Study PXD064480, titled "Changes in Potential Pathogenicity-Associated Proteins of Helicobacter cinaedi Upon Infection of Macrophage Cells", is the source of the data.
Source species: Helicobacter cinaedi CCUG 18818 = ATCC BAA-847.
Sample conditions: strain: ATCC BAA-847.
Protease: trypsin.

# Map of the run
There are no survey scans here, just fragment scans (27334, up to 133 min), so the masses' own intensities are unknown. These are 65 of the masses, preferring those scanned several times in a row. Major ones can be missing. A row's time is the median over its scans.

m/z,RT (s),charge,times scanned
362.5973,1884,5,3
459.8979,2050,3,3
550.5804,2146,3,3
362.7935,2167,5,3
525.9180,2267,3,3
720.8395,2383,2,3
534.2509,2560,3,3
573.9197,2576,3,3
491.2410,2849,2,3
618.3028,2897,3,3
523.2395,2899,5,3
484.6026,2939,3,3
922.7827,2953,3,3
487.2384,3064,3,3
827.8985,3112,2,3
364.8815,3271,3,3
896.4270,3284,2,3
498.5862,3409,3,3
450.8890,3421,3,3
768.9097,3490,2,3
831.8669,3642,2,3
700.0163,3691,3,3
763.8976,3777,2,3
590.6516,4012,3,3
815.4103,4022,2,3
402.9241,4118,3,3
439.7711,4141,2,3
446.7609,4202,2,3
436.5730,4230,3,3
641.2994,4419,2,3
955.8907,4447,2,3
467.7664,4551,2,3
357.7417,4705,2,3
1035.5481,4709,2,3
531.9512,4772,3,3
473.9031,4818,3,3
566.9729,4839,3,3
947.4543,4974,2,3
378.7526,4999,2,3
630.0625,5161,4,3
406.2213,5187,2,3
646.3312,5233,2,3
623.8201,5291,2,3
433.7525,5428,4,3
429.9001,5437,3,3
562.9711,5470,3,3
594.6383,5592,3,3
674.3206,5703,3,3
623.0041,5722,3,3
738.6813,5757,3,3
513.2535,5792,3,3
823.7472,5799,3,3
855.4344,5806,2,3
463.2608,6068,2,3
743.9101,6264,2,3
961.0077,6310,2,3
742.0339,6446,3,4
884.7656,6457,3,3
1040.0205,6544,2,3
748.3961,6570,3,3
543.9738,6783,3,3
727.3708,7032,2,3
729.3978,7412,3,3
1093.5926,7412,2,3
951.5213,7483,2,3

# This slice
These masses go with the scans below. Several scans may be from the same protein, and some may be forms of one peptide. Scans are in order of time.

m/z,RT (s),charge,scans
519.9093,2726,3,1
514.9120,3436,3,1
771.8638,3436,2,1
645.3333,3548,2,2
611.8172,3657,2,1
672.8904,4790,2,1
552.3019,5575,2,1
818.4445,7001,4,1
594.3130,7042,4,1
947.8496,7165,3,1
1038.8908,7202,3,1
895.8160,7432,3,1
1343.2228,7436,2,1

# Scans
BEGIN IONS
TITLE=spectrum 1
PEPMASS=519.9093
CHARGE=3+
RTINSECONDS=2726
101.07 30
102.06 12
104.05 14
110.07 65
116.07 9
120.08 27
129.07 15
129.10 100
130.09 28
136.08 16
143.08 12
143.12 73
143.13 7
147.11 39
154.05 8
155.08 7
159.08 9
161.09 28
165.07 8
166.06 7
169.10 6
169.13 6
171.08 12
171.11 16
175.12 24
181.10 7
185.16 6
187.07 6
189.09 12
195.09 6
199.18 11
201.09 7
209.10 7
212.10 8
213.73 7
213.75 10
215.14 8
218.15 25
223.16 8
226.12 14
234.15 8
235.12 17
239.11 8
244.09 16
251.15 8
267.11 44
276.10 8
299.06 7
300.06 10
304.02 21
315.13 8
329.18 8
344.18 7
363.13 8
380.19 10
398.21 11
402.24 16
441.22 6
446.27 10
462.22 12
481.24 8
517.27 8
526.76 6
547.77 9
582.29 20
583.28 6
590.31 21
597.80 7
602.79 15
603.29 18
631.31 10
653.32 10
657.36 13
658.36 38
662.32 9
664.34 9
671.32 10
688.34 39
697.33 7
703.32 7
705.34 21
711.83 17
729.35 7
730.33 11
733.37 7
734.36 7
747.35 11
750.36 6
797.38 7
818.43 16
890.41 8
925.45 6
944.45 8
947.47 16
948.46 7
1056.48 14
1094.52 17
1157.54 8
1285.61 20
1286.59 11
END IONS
Interpreted peaks: 147.11 -> y1 +K, 218.15 -> y2 +A, 462.22 -> y4 +DE, 590.31 -> y5 +K, 705.34 -> y6 +D, 818.43 -> y7 +L, 947.47 -> y8 +E, 1094.52 -> y9 +F, 547.77 -> y9 2+, 189.09 -> b2 +TS, 129.10 -> y1-H2O, 130.09 -> y1-NH3, 329.18 -> y3-H2O, 602.79 -> y10-H2O 2+, 603.29 -> y10-NH3 2+, 171.08 -> b2-H2O, 161.09 -> a2, 363.13 -> internal SM[Oxidation]Q, 101.07 -> imm Q, 102.06 -> imm E, 104.05 -> imm M, 120.08 -> imm F
Leading candidate: TSM[Oxidation]QFELDKDEAK, probability 0.99
Protein: Flagellar protein FliL (fliL, A0AAI8MMR6)

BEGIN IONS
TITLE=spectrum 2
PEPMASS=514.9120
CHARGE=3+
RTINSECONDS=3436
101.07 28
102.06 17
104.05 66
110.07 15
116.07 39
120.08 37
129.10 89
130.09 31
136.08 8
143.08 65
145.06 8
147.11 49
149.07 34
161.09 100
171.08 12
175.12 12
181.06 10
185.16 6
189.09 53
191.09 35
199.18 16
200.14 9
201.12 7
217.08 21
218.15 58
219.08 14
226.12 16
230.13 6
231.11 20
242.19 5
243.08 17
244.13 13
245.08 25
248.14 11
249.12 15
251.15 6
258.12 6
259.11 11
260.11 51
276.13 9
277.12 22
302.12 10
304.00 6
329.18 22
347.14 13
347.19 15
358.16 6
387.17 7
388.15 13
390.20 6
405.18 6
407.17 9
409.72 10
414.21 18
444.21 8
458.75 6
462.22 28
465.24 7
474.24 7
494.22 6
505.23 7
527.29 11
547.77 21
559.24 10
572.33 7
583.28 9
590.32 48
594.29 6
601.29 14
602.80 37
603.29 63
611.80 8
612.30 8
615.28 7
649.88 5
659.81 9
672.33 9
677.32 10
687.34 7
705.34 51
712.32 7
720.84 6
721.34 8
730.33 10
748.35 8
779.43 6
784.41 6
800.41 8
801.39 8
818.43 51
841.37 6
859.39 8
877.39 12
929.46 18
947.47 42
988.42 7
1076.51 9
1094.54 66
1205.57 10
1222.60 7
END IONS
Interpreted peaks: 147.11 -> y1 +K, 218.15 -> y2 +A, 347.19 -> y3 +E, 462.22 -> y4 +D, 590.32 -> y5 +K, 705.34 -> y6 +D, 818.43 -> y7 +L, 409.72 -> y7 2+, 947.47 -> y8 +E, 474.24 -> y8 2+, 1094.54 -> y9 +F, 547.77 -> y9 2+, 1222.60 -> y10 +Q, 611.80 -> y10 2+, 677.32 -> y11 2+ +M, 720.84 -> y12 2+ +S, 189.09 -> b2 +TS, 129.10 -> y1-H2O, 130.09 -> y1-NH3, 200.14 -> y2-H2O, 201.12 -> y2-NH3, 329.18 -> y3-H2O, 444.21 -> y4-H2O, 800.41 -> y7-H2O, 801.39 -> y7-NH3, 929.46 -> y8-H2O, 465.24 -> y8-H2O 2+, 1205.57 -> y10-NH3, 602.80 -> y10-H2O 2+, 603.29 -> y10-NH3 2+, 712.32 -> y12-NH3 2+, 171.08 -> b2-H2O, 302.12 -> b3-H2O, 161.09 -> a2, 191.09 -> internal SM-CO, 217.08 -> internal DE-CO, 219.08 -> internal SM, 244.13 -> internal DK, 245.08 -> internal DE, 248.14 -> internal QF-CO, 249.12 -> internal FE-CO, 259.11 -> internal FE-H2O, 260.11 -> internal MQ, 276.13 -> internal QF, 277.12 -> internal FE, 347.14 -> internal SMQ, 358.16 -> internal ELD, 387.17 -> internal QFE-H2O, 390.20 -> internal FEL, 405.18 -> internal QFE, 407.17 -> internal MQF, 505.23 -> internal FELD, 101.07 -> imm Q, 102.06 -> imm E, 104.05 -> imm M, 120.08 -> imm F, 612.30 -> y10 2+ 13C, 721.34 -> y12 2+ 13C
Leading candidate: TSMQFELDKDEAK as its M+1 isotope, probability 0.99
Protein: Flagellar protein FliL (fliL, A0AAI8MMR6)

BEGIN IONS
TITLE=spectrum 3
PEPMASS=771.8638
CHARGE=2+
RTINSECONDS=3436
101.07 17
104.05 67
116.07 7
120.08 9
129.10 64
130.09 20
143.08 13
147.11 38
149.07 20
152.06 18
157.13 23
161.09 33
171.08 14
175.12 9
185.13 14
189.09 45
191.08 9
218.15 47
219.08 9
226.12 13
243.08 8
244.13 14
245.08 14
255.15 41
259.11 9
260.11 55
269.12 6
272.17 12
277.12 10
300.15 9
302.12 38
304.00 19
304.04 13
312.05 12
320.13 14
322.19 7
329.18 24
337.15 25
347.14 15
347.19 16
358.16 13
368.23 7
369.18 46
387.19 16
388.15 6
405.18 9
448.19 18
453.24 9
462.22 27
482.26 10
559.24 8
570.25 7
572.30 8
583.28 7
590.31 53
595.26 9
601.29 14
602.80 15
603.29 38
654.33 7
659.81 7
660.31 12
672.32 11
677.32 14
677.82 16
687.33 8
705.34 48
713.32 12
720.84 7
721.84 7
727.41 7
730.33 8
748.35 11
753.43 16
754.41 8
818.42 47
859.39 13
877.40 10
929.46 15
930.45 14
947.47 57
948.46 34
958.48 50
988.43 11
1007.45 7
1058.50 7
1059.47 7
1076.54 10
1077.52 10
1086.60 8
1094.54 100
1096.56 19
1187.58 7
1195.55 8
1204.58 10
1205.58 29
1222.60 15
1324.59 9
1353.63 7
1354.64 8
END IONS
Interpreted peaks: 147.11 -> y1 +K, 218.15 -> y2 +A, 347.19 -> y3 +E, 462.22 -> y4 +D, 590.31 -> y5 +K, 705.34 -> y6 +D, 818.42 -> y7 +L, 947.47 -> y8 +E, 1094.54 -> y9 +F, 1222.60 -> y10 +Q, 1353.63 -> y11 +M, 677.32 -> y11 2+, 720.84 -> y12 2+ +S, 189.09 -> b2 +TS, 320.13 -> b3 +M, 448.19 -> b4 +Q, 595.26 -> b5 +F, 1324.59 -> b11, 129.10 -> y1-H2O, 130.09 -> y1-NH3, 329.18 -> y3-H2O, 572.30 -> y5-H2O, 687.33 -> y6-H2O, 929.46 -> y8-H2O, 930.45 -> y8-NH3, 1076.54 -> y9-H2O, 1077.52 -> y9-NH3, 1204.58 -> y10-H2O, 1205.58 -> y10-NH3, 602.80 -> y10-H2O 2+, 603.29 -> y10-NH3 2+, 171.08 -> b2-H2O, 302.12 -> b3-H2O, 161.09 -> a2, 191.08 -> internal SM-CO, 219.08 -> internal SM, 244.13 -> internal DK, 245.08 -> internal DE, 259.11 -> internal FE-H2O, 260.11 -> internal MQ, 277.12 -> internal FE, 347.14 -> internal SMQ, 358.16 -> internal ELD, 405.18 -> internal QFE, 101.07 -> imm Q, 104.05 -> imm M, 120.08 -> imm F, 677.82 -> y11 2+ 13C, 1354.64 -> y11 13C
Leading candidate: TSMQFELDKDEAK as its M+1 isotope, probability 0.99
Protein: Flagellar protein FliL (fliL, A0AAI8MMR6)

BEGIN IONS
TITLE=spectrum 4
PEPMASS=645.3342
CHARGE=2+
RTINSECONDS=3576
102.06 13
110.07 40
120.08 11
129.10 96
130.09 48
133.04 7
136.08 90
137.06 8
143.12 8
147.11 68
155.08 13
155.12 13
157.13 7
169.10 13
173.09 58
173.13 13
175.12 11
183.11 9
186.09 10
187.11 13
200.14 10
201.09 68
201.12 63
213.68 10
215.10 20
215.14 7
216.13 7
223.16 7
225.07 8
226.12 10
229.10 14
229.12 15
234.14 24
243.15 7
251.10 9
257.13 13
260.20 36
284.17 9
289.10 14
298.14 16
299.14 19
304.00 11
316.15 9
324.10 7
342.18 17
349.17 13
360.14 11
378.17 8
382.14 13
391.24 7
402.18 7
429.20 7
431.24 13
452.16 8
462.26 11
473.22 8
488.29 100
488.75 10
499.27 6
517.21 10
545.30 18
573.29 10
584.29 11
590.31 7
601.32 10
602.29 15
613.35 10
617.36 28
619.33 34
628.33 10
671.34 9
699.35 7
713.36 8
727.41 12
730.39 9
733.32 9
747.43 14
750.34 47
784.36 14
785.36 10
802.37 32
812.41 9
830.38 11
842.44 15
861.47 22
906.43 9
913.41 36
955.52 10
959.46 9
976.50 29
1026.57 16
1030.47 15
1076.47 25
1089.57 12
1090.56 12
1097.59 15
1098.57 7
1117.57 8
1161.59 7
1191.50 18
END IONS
Interpreted peaks: 147.11 -> y1 +K, 260.20 -> y2 +I, 391.24 -> y3 +M, 488.29 -> y4 +P, 619.33 -> y5 +M, 747.43 -> y6 +K, 861.47 -> y7 +N, 431.24 -> y7 2+, 976.50 -> y8 +D, 488.75 -> y8 2+, 1089.57 -> y9 +L, 545.30 -> y9 2+, 201.09 -> b2 +AE, 429.20 -> b4 +LD, 671.34 -> b6 +NK, 802.37 -> b7 +M, 1030.47 -> b9 +PM, 129.10 -> y1-H2O, 130.09 -> y1-NH3, 730.39 -> y6-NH3, 959.46 -> y8-NH3, 784.36 -> b7-H2O, 785.36 -> b7-NH3, 173.09 -> a2, 342.18 -> internal PMI, 360.14 -> internal MPM, 473.22 -> internal MPMI, 102.06 -> imm E
Leading candidate: AELDNKMPMIK, probability 0.99
Protein: Flagellar protein FliL (fliL, A0AAI8MMR6)

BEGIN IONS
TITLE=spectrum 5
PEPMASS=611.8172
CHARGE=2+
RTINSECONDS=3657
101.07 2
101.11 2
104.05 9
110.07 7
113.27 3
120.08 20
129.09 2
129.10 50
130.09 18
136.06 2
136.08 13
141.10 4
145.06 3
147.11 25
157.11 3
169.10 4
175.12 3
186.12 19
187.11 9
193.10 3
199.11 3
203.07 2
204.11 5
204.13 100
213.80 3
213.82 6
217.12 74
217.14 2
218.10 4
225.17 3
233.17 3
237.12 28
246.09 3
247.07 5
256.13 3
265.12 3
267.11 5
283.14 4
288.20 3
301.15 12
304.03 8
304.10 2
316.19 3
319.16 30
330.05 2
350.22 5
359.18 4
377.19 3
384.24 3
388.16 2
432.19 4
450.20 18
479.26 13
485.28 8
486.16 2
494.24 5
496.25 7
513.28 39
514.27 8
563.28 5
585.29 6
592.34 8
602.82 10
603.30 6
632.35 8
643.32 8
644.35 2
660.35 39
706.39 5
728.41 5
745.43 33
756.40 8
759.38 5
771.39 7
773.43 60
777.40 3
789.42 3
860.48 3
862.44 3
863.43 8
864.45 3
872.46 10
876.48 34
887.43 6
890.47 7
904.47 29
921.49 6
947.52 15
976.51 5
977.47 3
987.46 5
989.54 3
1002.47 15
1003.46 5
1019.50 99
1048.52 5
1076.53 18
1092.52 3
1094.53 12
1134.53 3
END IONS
Interpreted peaks: 147.11 -> y1 +K, 204.13 -> y2 +G, 319.16 -> y3 +D, 450.20 -> y4 +M, 563.28 -> y5 +L, 384.24 -> b3 +RIN, 513.28 -> b4 +E, 660.35 -> b5 +F, 773.43 -> b6 +L, 904.47 -> b7 +M, 1019.50 -> b8 +D, 1076.53 -> b9 +G, 129.10 -> y1-H2O, 130.09 -> y1-NH3, 186.12 -> y2-H2O, 187.11 -> y2-NH3, 301.15 -> y3-H2O, 432.19 -> y4-H2O, 1048.52 -> y9-H2O, 496.25 -> b4-NH3, 643.32 -> b5-NH3, 756.40 -> b6-NH3, 1002.47 -> b8-NH3, 485.28 -> a4, 632.35 -> a5, 745.43 -> a6, 876.48 -> a7, 602.82 -> precursor-H2O 2+, 603.30 -> precursor-NH3 2+, 247.07 -> internal MD, 304.10 -> internal MDG, 101.11 -> imm K, 104.05 -> imm M, 120.08 -> imm F
Leading candidate: RINEFLMDGK, probability 0.99
Protein: Flagellar protein FliL (fliL, A0AAI8MMR6)

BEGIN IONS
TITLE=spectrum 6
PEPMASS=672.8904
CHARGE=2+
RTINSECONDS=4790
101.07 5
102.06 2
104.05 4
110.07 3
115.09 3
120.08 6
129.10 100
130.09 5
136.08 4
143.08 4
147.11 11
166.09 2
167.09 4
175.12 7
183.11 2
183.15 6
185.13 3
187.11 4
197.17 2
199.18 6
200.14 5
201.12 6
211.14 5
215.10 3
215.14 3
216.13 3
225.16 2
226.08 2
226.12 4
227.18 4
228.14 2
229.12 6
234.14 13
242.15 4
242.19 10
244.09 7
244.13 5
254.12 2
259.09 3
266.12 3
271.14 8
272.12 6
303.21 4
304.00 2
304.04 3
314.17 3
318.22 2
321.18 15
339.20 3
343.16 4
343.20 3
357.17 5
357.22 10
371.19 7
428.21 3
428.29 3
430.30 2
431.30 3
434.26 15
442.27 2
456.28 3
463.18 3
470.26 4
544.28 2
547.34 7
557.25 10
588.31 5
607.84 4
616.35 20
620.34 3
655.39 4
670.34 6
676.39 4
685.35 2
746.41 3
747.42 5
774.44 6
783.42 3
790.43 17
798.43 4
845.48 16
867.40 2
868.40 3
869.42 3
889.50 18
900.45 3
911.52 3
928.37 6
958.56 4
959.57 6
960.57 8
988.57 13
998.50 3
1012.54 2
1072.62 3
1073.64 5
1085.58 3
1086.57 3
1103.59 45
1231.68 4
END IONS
Interpreted peaks: 147.11 -> y1 +K, 234.14 -> y2 +S, 321.18 -> y3 +S, 434.26 -> y4 +L, 547.34 -> y5 +I, 676.39 -> y6 +E, 790.43 -> y7 +N, 889.50 -> y8 +V, 988.57 -> y9 +V, 1103.59 -> y10 +D, 616.35 -> y11 2+ +K, 242.19 -> b2 +IK, 357.22 -> b3 +D, 456.28 -> b4 +V, 798.43 -> b7 +VNE, 911.52 -> b8 +I, 129.10 -> y1-H2O, 130.09 -> y1-NH3, 216.13 -> y2-H2O, 1085.58 -> y10-H2O, 1086.57 -> y10-NH3, 607.84 -> y11-NH3 2+, 225.16 -> b2-NH3, 339.20 -> b3-H2O, 428.29 -> a4, 314.17 -> internal DVV, 343.20 -> internal KDV, 428.21 -> internal DVVN, 470.26 -> internal NEIL, 102.06 -> imm E
Leading candidate: IKDVVNEILSSK, probability 0.99
Protein: Flagellar protein FliL (fliL, A0AAI8MMR6)

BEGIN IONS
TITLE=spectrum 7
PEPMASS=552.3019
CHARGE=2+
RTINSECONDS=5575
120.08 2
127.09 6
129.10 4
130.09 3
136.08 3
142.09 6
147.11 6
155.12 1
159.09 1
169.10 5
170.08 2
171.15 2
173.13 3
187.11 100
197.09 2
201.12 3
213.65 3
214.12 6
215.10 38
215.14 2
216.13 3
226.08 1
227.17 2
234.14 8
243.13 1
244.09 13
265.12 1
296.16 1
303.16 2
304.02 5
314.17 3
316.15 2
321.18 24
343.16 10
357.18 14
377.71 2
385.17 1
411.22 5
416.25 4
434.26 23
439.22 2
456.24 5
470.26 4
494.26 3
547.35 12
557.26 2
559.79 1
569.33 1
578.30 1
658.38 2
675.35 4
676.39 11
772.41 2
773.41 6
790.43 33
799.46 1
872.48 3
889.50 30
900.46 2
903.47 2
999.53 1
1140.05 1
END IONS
Compared with scan 6, the neutral mass is about 241.18 Da lighter. Shared peaks include that scan's y1, y2, y3, y4, y5, y6, y7 and y8. Moved by the same mass: that scan's b4 to 215.10 (b2 here), b7 to 557.26 (b5 here).
Interpreted peaks: 147.11 -> y1 +K, 234.14 -> y2 +S, 321.18 -> y3 +S, 434.26 -> y4 +L, 547.35 -> y5 +I, 676.39 -> y6 +E, 790.43 -> y7 +N, 889.50 -> y8 +V, 215.10 -> b2 +DV, 314.17 -> b3 +V, 557.26 -> b5 +NE, 129.10 -> y1-H2O, 130.09 -> y1-NH3, 216.13 -> y2-H2O, 303.16 -> y3-H2O, 416.25 -> y4-H2O, 658.38 -> y6-H2O, 773.41 -> y7-NH3, 872.48 -> y8-NH3, 197.09 -> b2-H2O, 296.16 -> b3-H2O, 187.11 -> a2, 173.13 -> internal LS-CO, 201.12 -> internal LS, 214.12 -> internal VN, 215.14 -> internal EI-CO, 226.08 -> internal NE-H2O, 227.17 -> internal IL, 243.13 -> internal EI, 244.09 -> internal NE, 343.16 -> internal VNE, 357.18 -> internal NEI, 456.24 -> internal VNEI, 470.26 -> internal NEIL
Leading candidate: DVVNEILSSK, probability 0.99
Protein: Flagellar protein FliL (fliL, A0AAI8MMR6)

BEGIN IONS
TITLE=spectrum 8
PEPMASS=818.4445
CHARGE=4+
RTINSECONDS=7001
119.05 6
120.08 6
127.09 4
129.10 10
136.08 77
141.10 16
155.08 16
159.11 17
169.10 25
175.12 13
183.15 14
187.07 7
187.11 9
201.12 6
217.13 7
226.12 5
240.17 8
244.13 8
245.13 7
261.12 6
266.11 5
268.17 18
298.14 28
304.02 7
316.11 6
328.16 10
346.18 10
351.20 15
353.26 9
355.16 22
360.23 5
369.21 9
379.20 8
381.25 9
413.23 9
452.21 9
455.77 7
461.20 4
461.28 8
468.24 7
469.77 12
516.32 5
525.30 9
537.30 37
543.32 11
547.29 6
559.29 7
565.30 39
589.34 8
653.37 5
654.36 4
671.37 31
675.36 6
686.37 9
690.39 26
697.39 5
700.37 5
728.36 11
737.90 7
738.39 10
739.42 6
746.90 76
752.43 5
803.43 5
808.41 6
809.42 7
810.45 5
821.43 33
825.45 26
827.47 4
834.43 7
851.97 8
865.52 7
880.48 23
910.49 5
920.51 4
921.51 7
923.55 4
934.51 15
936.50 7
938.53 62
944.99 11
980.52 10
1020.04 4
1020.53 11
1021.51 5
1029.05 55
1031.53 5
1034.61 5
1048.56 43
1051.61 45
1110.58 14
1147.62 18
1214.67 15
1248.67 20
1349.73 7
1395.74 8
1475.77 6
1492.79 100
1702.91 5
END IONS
Interpreted peaks: 175.12 -> y1 +R, 360.23 -> y3 +GK, 461.28 -> y4 +T, 589.34 -> y5 +Q, 690.39 -> y6 +T, 821.43 -> y7 +M, 934.51 -> y8 +L, 1048.56 -> y9 +N, 1147.62 -> y10 +V, 1248.67 -> y11 +T, 1395.74 -> y12 +F, 1492.79 -> y13 +P, 746.90 -> y13 2+, 851.97 -> y15 2+ +PI, 880.48 -> y16 2+ +G, 944.99 -> y17 2+ +E, 980.52 -> y18 2+ +A, 1029.05 -> y19 2+ +P, 686.37 -> y19 3+, 1110.58 -> y20 2+ +Y, 187.11 -> b2 +SV, 543.32 -> b5 +DKL, 671.37 -> b6 +Q, 825.45 -> b8 +PG, 413.23 -> b8 2+, 938.53 -> b9 +L, 469.77 -> b9 2+, 1051.61 -> b10 +I, 1214.67 -> b11 +Y, 1031.53 -> y9-NH3, 1475.77 -> y13-NH3, 737.90 -> y13-H2O 2+, 738.39 -> y13-NH3 2+, 1020.04 -> y19-H2O 2+, 1020.53 -> y19-NH3 2+, 169.10 -> b2-H2O, 525.30 -> b5-H2O, 653.37 -> b6-H2O, 808.41 -> b8-NH3, 920.51 -> b9-H2O, 921.51 -> b9-NH3, 159.11 -> a2, 127.09 -> internal PG-CO, 155.08 -> internal PG, 187.07 -> internal EG, 201.12 -> internal TV, 217.13 -> internal PF-CO, 226.12 -> internal QP, 244.13 -> internal DK, 245.13 -> internal PF, 261.12 -> internal YP, 268.17 -> internal PGL, 298.14 -> internal PAE, 328.16 -> internal PFT-H2O, 346.18 -> internal PFT, 355.16 -> internal PAEG, 381.25 -> internal PGLI, 452.21 -> internal PAEGP, 461.20 -> internal YPAE, 559.29 -> internal PFTVN, 565.30 -> internal PAEGPI, 120.08 -> imm F, 136.08 -> imm Y
Leading candidate: SVDKLQPGLIYPAEGPIPFTVNLMTQTGKR, probability 0.99
Protein: Flagellar protein FliL (fliL, A0AAI8MMR6)

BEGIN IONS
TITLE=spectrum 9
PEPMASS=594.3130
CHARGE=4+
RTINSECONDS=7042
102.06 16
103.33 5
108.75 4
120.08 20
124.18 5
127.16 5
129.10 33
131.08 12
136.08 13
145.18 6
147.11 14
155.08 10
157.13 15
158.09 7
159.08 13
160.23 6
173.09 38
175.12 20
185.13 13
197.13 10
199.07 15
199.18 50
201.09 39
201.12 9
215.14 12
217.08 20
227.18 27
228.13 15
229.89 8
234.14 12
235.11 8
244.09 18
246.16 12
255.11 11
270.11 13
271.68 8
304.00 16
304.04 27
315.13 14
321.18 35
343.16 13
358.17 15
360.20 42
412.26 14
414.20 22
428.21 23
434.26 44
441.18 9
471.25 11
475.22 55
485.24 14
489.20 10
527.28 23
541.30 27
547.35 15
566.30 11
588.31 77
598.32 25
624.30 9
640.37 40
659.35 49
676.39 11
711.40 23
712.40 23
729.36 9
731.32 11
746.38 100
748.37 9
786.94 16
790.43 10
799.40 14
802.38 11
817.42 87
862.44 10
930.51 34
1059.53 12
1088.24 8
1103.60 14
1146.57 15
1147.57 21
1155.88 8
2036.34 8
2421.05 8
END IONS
Compared with scan 6, this peptide measures about 1029.46 Da heavier. Recurring here: that scan's y1, y2, y3, y4, y5, y6, y7 and y10.
Interpreted peaks: 147.11 -> y1 +K, 234.14 -> y2 +S, 321.18 -> y3 +S, 434.26 -> y4 +L, 547.35 -> y5 +I, 676.39 -> y6 +E, 790.43 -> y7 +N, 1103.60 -> y10 +DVV, 786.94 -> y14 2+, 201.09 -> b2 +AE, 802.38 -> b7, 129.10 -> y1-H2O, 173.09 -> a2, 102.06 -> imm E
Leading candidate: AELDNKMPMIKDVVNEILSSK, probability 0.99
Protein: Flagellar protein FliL (fliL, A0AAI8MMR6)

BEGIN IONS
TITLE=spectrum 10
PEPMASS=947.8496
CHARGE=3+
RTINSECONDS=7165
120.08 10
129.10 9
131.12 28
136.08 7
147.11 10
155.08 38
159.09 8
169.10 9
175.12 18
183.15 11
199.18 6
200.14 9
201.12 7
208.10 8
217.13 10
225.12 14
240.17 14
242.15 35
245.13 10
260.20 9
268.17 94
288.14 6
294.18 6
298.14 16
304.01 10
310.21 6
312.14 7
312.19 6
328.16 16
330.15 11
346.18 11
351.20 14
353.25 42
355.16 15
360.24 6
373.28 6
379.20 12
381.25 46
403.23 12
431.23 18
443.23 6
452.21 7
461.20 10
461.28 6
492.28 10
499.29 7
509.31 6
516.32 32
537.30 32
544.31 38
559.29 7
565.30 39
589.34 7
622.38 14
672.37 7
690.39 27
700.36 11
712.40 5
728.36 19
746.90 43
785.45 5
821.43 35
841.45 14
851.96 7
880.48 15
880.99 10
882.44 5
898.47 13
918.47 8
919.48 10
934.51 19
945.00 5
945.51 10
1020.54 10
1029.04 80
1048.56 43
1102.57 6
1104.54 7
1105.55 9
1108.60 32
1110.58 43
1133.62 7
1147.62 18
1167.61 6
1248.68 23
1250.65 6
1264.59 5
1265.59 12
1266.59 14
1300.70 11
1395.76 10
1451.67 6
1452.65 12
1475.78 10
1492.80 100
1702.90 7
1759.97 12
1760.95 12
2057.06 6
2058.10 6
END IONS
Compared with scan 8, this peptide measures about 429.22 Da lighter. Recurring here: scan 8's y12, y13, y13 2+, y15 2+, y16 2+, y17 2+, y19 2+ and y20 2+. Moved by the same mass: that scan's b6 to 242.15 (b2 here), b9 to 509.31 (b5 here), b11 to 785.45 (b7 here).
Interpreted peaks: 175.12 -> y1 +R, 360.24 -> y3 +GK, 461.28 -> y4 +T, 589.34 -> y5 +Q, 690.39 -> y6 +T, 821.43 -> y7 +M, 934.51 -> y8 +L, 1048.56 -> y9 +N, 1147.62 -> y10 +V, 1248.68 -> y11 +T, 1395.76 -> y12 +F, 1492.80 -> y13 +P, 746.90 -> y13 2+, 1702.90 -> y15 +PI, 851.96 -> y15 2+, 1759.97 -> y16 +G, 880.48 -> y16 2+, 945.00 -> y17 2+ +E, 2057.06 -> y19 +PA, 1029.04 -> y19 2+, 1110.58 -> y20 2+ +Y, 1300.70 -> y24 2+, 242.15 -> b2 +LQ, 509.31 -> b5 +PGL, 785.45 -> b7 +IY, 672.37 -> y6-H2O, 1475.78 -> y13-NH3, 1020.54 -> y19-NH3 2+, 225.12 -> b2-NH3, 379.20 -> b4-NH3, 492.28 -> b5-NH3, 155.08 -> internal PG, 169.10 -> internal PA, 201.12 -> internal TV, 217.13 -> internal PF-CO, 245.13 -> internal PF, 268.17 -> internal PGL, 298.14 -> internal PAE, 328.16 -> internal PFT-H2O, 346.18 -> internal PFT, 355.16 -> internal PAEG, 381.25 -> internal PGLI, 452.21 -> internal PAEGP, 461.20 -> internal YPAE, 544.31 -> internal PGLIY, 559.29 -> internal PFTVN, 565.30 -> internal PAEGPI, 120.08 -> imm F, 136.08 -> imm Y, 945.51 -> y17 2+ 13C
Leading candidate: LQPGLIYPAEGPIPFTVNLMTQTGKR, probability 0.99
Protein: Flagellar protein FliL (fliL, A0AAI8MMR6)
Probably co-isolated: MPTLWC[Carbamidomethyl]WGC[Carbamidomethyl]GDGVILK (2+, m/z 946.95): 147.11 -> y1, 260.20 -> y2, 330.15 -> b3, 373.28 -> y3, 443.23 -> b4, 918.47 -> y9, 1264.59 -> y11

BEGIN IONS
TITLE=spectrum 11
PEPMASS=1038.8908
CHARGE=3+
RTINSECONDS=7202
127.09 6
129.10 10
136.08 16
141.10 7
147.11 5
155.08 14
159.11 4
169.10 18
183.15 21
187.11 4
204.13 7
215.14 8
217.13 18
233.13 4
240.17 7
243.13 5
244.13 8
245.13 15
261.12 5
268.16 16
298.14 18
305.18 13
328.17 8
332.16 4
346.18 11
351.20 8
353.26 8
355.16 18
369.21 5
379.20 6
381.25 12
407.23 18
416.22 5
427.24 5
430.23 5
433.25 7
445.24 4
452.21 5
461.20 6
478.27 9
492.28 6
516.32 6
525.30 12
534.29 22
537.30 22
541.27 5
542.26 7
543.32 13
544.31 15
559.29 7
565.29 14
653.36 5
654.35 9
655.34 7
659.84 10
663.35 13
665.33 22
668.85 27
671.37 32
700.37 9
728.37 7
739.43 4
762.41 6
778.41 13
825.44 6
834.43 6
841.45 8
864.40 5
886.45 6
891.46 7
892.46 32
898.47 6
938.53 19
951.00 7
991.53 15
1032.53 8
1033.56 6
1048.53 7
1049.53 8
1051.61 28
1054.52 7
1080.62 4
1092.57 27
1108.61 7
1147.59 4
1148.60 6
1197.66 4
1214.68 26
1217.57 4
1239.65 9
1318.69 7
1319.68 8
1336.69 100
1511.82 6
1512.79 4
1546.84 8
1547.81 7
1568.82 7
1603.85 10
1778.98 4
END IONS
Against scan 8, the neutral mass is about 156.10 Da lighter. The peaks in common include that scan's b2, b5, b6, b8, b9, b10 and b11. Shifted by that mass: scan 8's y3 to 204.13 (y2 here), y4 to 305.18 (y3 here), y5 to 433.25 (y4 here), y6 to 534.29 (y5 here), y7 to 665.33 (y6 here).
Interpreted peaks: 147.11 -> y1 +K, 204.13 -> y2 +G, 305.18 -> y3 +T, 433.25 -> y4 +Q, 534.29 -> y5 +T, 665.33 -> y6 +M, 778.41 -> y7 +L, 892.46 -> y8 +N, 991.53 -> y9 +V, 1092.57 -> y10 +T, 1239.65 -> y11 +F, 1336.69 -> y12 +P, 668.85 -> y12 2+, 1546.84 -> y14 +PI, 1603.85 -> y15 +G, 951.00 -> y18 2+ +PAE, 1032.53 -> y19 2+ +Y, 187.11 -> b2 +SV, 430.23 -> b4 +DK, 543.32 -> b5 +L, 671.37 -> b6 +Q, 825.44 -> b8 +PG, 938.53 -> b9 +L, 1051.61 -> b10 +I, 1214.68 -> b11 +Y, 1511.82 -> b14 +PAE, 1568.82 -> b15 +G, 1778.98 -> b17 +PI, 129.10 -> y1-H2O, 416.22 -> y4-NH3, 1318.69 -> y12-H2O, 1319.68 -> y12-NH3, 659.84 -> y12-H2O 2+, 169.10 -> b2-H2O, 525.30 -> b5-H2O, 653.36 -> b6-H2O, 1197.66 -> b11-NH3, 159.11 -> a2, 127.09 -> internal PG-CO, 155.08 -> internal PG, 217.13 -> internal PF-CO, 233.13 -> internal YP-CO, 244.13 -> internal DK, 245.13 -> internal PF, 261.12 -> internal YP, 268.16 -> internal PGL, 298.14 -> internal PAE, 328.17 -> internal PFT-H2O, 332.16 -> internal YPA, 346.18 -> internal PFT, 355.16 -> internal PAEG, 381.25 -> internal PGLI, 445.24 -> internal IYPA, 452.21 -> internal PAEGP, 461.20 -> internal YPAE, 544.31 -> internal PGLIY, 559.29 -> internal PFTVN, 565.29 -> internal PAEGPI, 136.08 -> imm Y
Leading candidate: SVDKLQPGLIYPAEGPIPFTVNLMTQTGK, probability 0.99
Protein: Flagellar protein FliL (fliL, A0AAI8MMR6)
Probably co-isolated: LTIENFPAIVAIDSQGNNYYEVGQAPYK (3+, m/z 1038.85): 215.14 -> b2, 407.23 -> y3, 478.27 -> y4, 663.35 -> y6, 762.41 -> y7, 891.46 -> y8, 1054.52 -> y9

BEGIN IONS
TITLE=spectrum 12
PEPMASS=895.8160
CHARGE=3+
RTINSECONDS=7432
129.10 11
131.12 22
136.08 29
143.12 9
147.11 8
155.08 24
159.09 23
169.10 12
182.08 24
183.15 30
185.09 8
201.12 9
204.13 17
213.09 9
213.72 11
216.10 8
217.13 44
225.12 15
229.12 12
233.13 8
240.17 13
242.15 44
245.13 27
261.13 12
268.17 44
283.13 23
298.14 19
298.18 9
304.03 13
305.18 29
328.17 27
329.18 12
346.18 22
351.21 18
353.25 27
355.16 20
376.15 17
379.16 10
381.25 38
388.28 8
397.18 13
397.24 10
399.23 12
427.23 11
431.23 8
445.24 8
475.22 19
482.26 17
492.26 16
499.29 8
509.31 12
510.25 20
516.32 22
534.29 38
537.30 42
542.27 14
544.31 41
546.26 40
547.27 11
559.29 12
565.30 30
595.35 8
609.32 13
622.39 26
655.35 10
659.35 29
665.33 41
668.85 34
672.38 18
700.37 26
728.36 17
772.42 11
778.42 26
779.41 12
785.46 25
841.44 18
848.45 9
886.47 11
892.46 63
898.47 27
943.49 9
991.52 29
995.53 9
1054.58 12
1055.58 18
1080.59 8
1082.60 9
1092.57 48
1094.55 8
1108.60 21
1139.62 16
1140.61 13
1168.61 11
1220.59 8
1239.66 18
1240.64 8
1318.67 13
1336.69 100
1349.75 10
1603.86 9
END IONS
Against scan 10, this peptide measures about 156.10 Da lighter. Shared peaks include scan 10's b2, b5 and b7. Moved by the same mass: scan 10's y3 to 204.13 (y2 here), y4 to 305.18 (y3 here), y6 to 534.29 (y5 here), y7 to 665.33 (y6 here), y8 to 778.42 (y7 here).
Interpreted peaks: 147.11 -> y1 +K, 204.13 -> y2 +G, 305.18 -> y3 +T, 534.29 -> y5 +TQ, 665.33 -> y6 +M, 778.42 -> y7 +L, 892.46 -> y8 +N, 991.52 -> y9 +V, 1092.57 -> y10 +T, 1239.66 -> y11 +F, 1336.69 -> y12 +P, 668.85 -> y12 2+, 1603.86 -> y15 +GPI, 242.15 -> b2 +LQ, 509.31 -> b5 +PGL, 622.39 -> b6 +I, 785.46 -> b7 +Y, 1082.60 -> b10 +PAE, 1139.62 -> b11 +G, 1349.75 -> b13 +PI, 129.10 -> y1-H2O, 1318.67 -> y12-H2O, 225.12 -> b2-NH3, 268.17 -> internal PGL, 298.14 -> internal PAE, 328.17 -> internal PFT-H2O, 346.18 -> internal PFT, 355.16 -> internal PAEG, 381.25 -> internal PGLI, 445.24 -> internal IYPA, 544.31 -> internal PGLIY, 559.29 -> internal PFTVN, 565.30 -> internal PAEGPI, 672.38 -> internal PFTVNL, 136.08 -> imm Y
Leading candidate: LQPGLIYPAEGPIPFTVNLMTQTGK, probability 0.99
Protein: Flagellar protein FliL (fliL, A0AAI8MMR6)

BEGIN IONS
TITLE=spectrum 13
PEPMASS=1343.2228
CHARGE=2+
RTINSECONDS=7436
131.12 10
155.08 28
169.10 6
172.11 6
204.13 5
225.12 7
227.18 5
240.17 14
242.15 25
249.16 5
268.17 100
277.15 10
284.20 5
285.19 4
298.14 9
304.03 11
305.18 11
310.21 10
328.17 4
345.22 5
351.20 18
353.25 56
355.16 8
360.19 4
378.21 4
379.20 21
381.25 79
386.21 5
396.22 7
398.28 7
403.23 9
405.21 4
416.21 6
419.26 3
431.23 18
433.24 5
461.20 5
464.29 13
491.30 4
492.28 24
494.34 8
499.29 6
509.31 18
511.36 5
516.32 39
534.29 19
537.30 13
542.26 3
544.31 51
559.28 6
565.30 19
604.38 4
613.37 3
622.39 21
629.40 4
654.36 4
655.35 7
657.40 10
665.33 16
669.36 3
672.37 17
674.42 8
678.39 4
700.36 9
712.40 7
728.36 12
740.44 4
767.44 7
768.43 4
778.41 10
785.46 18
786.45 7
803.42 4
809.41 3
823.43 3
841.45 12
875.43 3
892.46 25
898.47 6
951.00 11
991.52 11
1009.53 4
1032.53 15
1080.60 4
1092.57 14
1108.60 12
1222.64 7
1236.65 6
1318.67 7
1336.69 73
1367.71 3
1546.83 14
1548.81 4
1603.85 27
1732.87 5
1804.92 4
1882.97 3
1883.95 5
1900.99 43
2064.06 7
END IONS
The same neutral mass as scan 12, at another charge and at about the same time. The peaks in common include that scan's y5, y6, y7, y8, y9, y10, y12 and y15.
Interpreted peaks: 204.13 -> y2 +GK, 305.18 -> y3 +T, 433.24 -> y4 +Q, 534.29 -> y5 +T, 665.33 -> y6 +M, 778.41 -> y7 +L, 892.46 -> y8 +N, 991.52 -> y9 +V, 1092.57 -> y10 +T, 1336.69 -> y12 +PF, 1546.83 -> y14 +PI, 1603.85 -> y15 +G, 1732.87 -> y16 +E, 1900.99 -> y18 +PA, 951.00 -> y18 2+, 2064.06 -> y19 +Y, 1032.53 -> y19 2+, 1222.64 -> y23 2+, 242.15 -> b2 +LQ, 396.22 -> b4 +PG, 509.31 -> b5 +L, 622.39 -> b6 +I, 785.46 -> b7 +Y, 1236.65 -> b12, 416.21 -> y4-NH3, 875.43 -> y8-NH3, 1318.67 -> y12-H2O, 1882.97 -> y18-H2O, 1883.95 -> y18-NH3, 225.12 -> b2-NH3, 378.21 -> b4-H2O, 379.20 -> b4-NH3, 491.30 -> b5-H2O, 492.28 -> b5-NH3, 604.38 -> b6-H2O, 767.44 -> b7-H2O, 768.43 -> b7-NH3, 155.08 -> internal PG, 169.10 -> internal PA, 227.18 -> internal LI, 249.16 -> internal IY-CO, 268.17 -> internal PGL, 277.15 -> internal IY, 284.20 -> internal GLI, 298.14 -> internal PAE, 355.16 -> internal PAEG, 381.25 -> internal PGLI, 461.20 -> internal YPAE, 544.31 -> internal PGLIY, 559.28 -> internal PFTVN, 565.30 -> internal PAEGPI, 672.37 -> internal PFTVNL
Leading candidate: LQPGLIYPAEGPIPFTVNLMTQTGK, probability 0.99
Protein: Flagellar protein FliL (fliL, A0AAI8MMR6)

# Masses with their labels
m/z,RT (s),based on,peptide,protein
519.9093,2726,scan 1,TSM[Oxidation]QFELDKDEAK,fliL
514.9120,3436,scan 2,TSMQFELDKDEAK as its M+1 isotope,fliL
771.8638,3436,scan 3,TSMQFELDKDEAK as its M+1 isotope,fliL
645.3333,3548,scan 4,AELDNKMPMIK,fliL
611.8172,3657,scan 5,RINEFLMDGK,fliL
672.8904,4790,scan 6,IKDVVNEILSSK,fliL
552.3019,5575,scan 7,DVVNEILSSK,fliL
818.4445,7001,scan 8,SVDKLQPGLIYPAEGPIPFTVNLMTQTGKR,fliL
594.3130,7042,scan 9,AELDNKMPMIKDVVNEILSSK,fliL
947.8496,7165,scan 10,LQPGLIYPAEGPIPFTVNLMTQTGKR,fliL
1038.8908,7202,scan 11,SVDKLQPGLIYPAEGPIPFTVNLMTQTGK,fliL
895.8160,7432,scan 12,LQPGLIYPAEGPIPFTVNLMTQTGK,fliL
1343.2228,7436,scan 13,LQPGLIYPAEGPIPFTVNLMTQTGK,fliL

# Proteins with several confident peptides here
- Scans 1, 2, 3, 4, 5, 6, 7, 8, 9, 10, 11, 12 and 13: 10 peptides of Flagellar protein FliL (fliL, A0AAI8MMR6). These scans cover residues 83-112, 116-128, 134-154 and 175-184 of its 196 residues.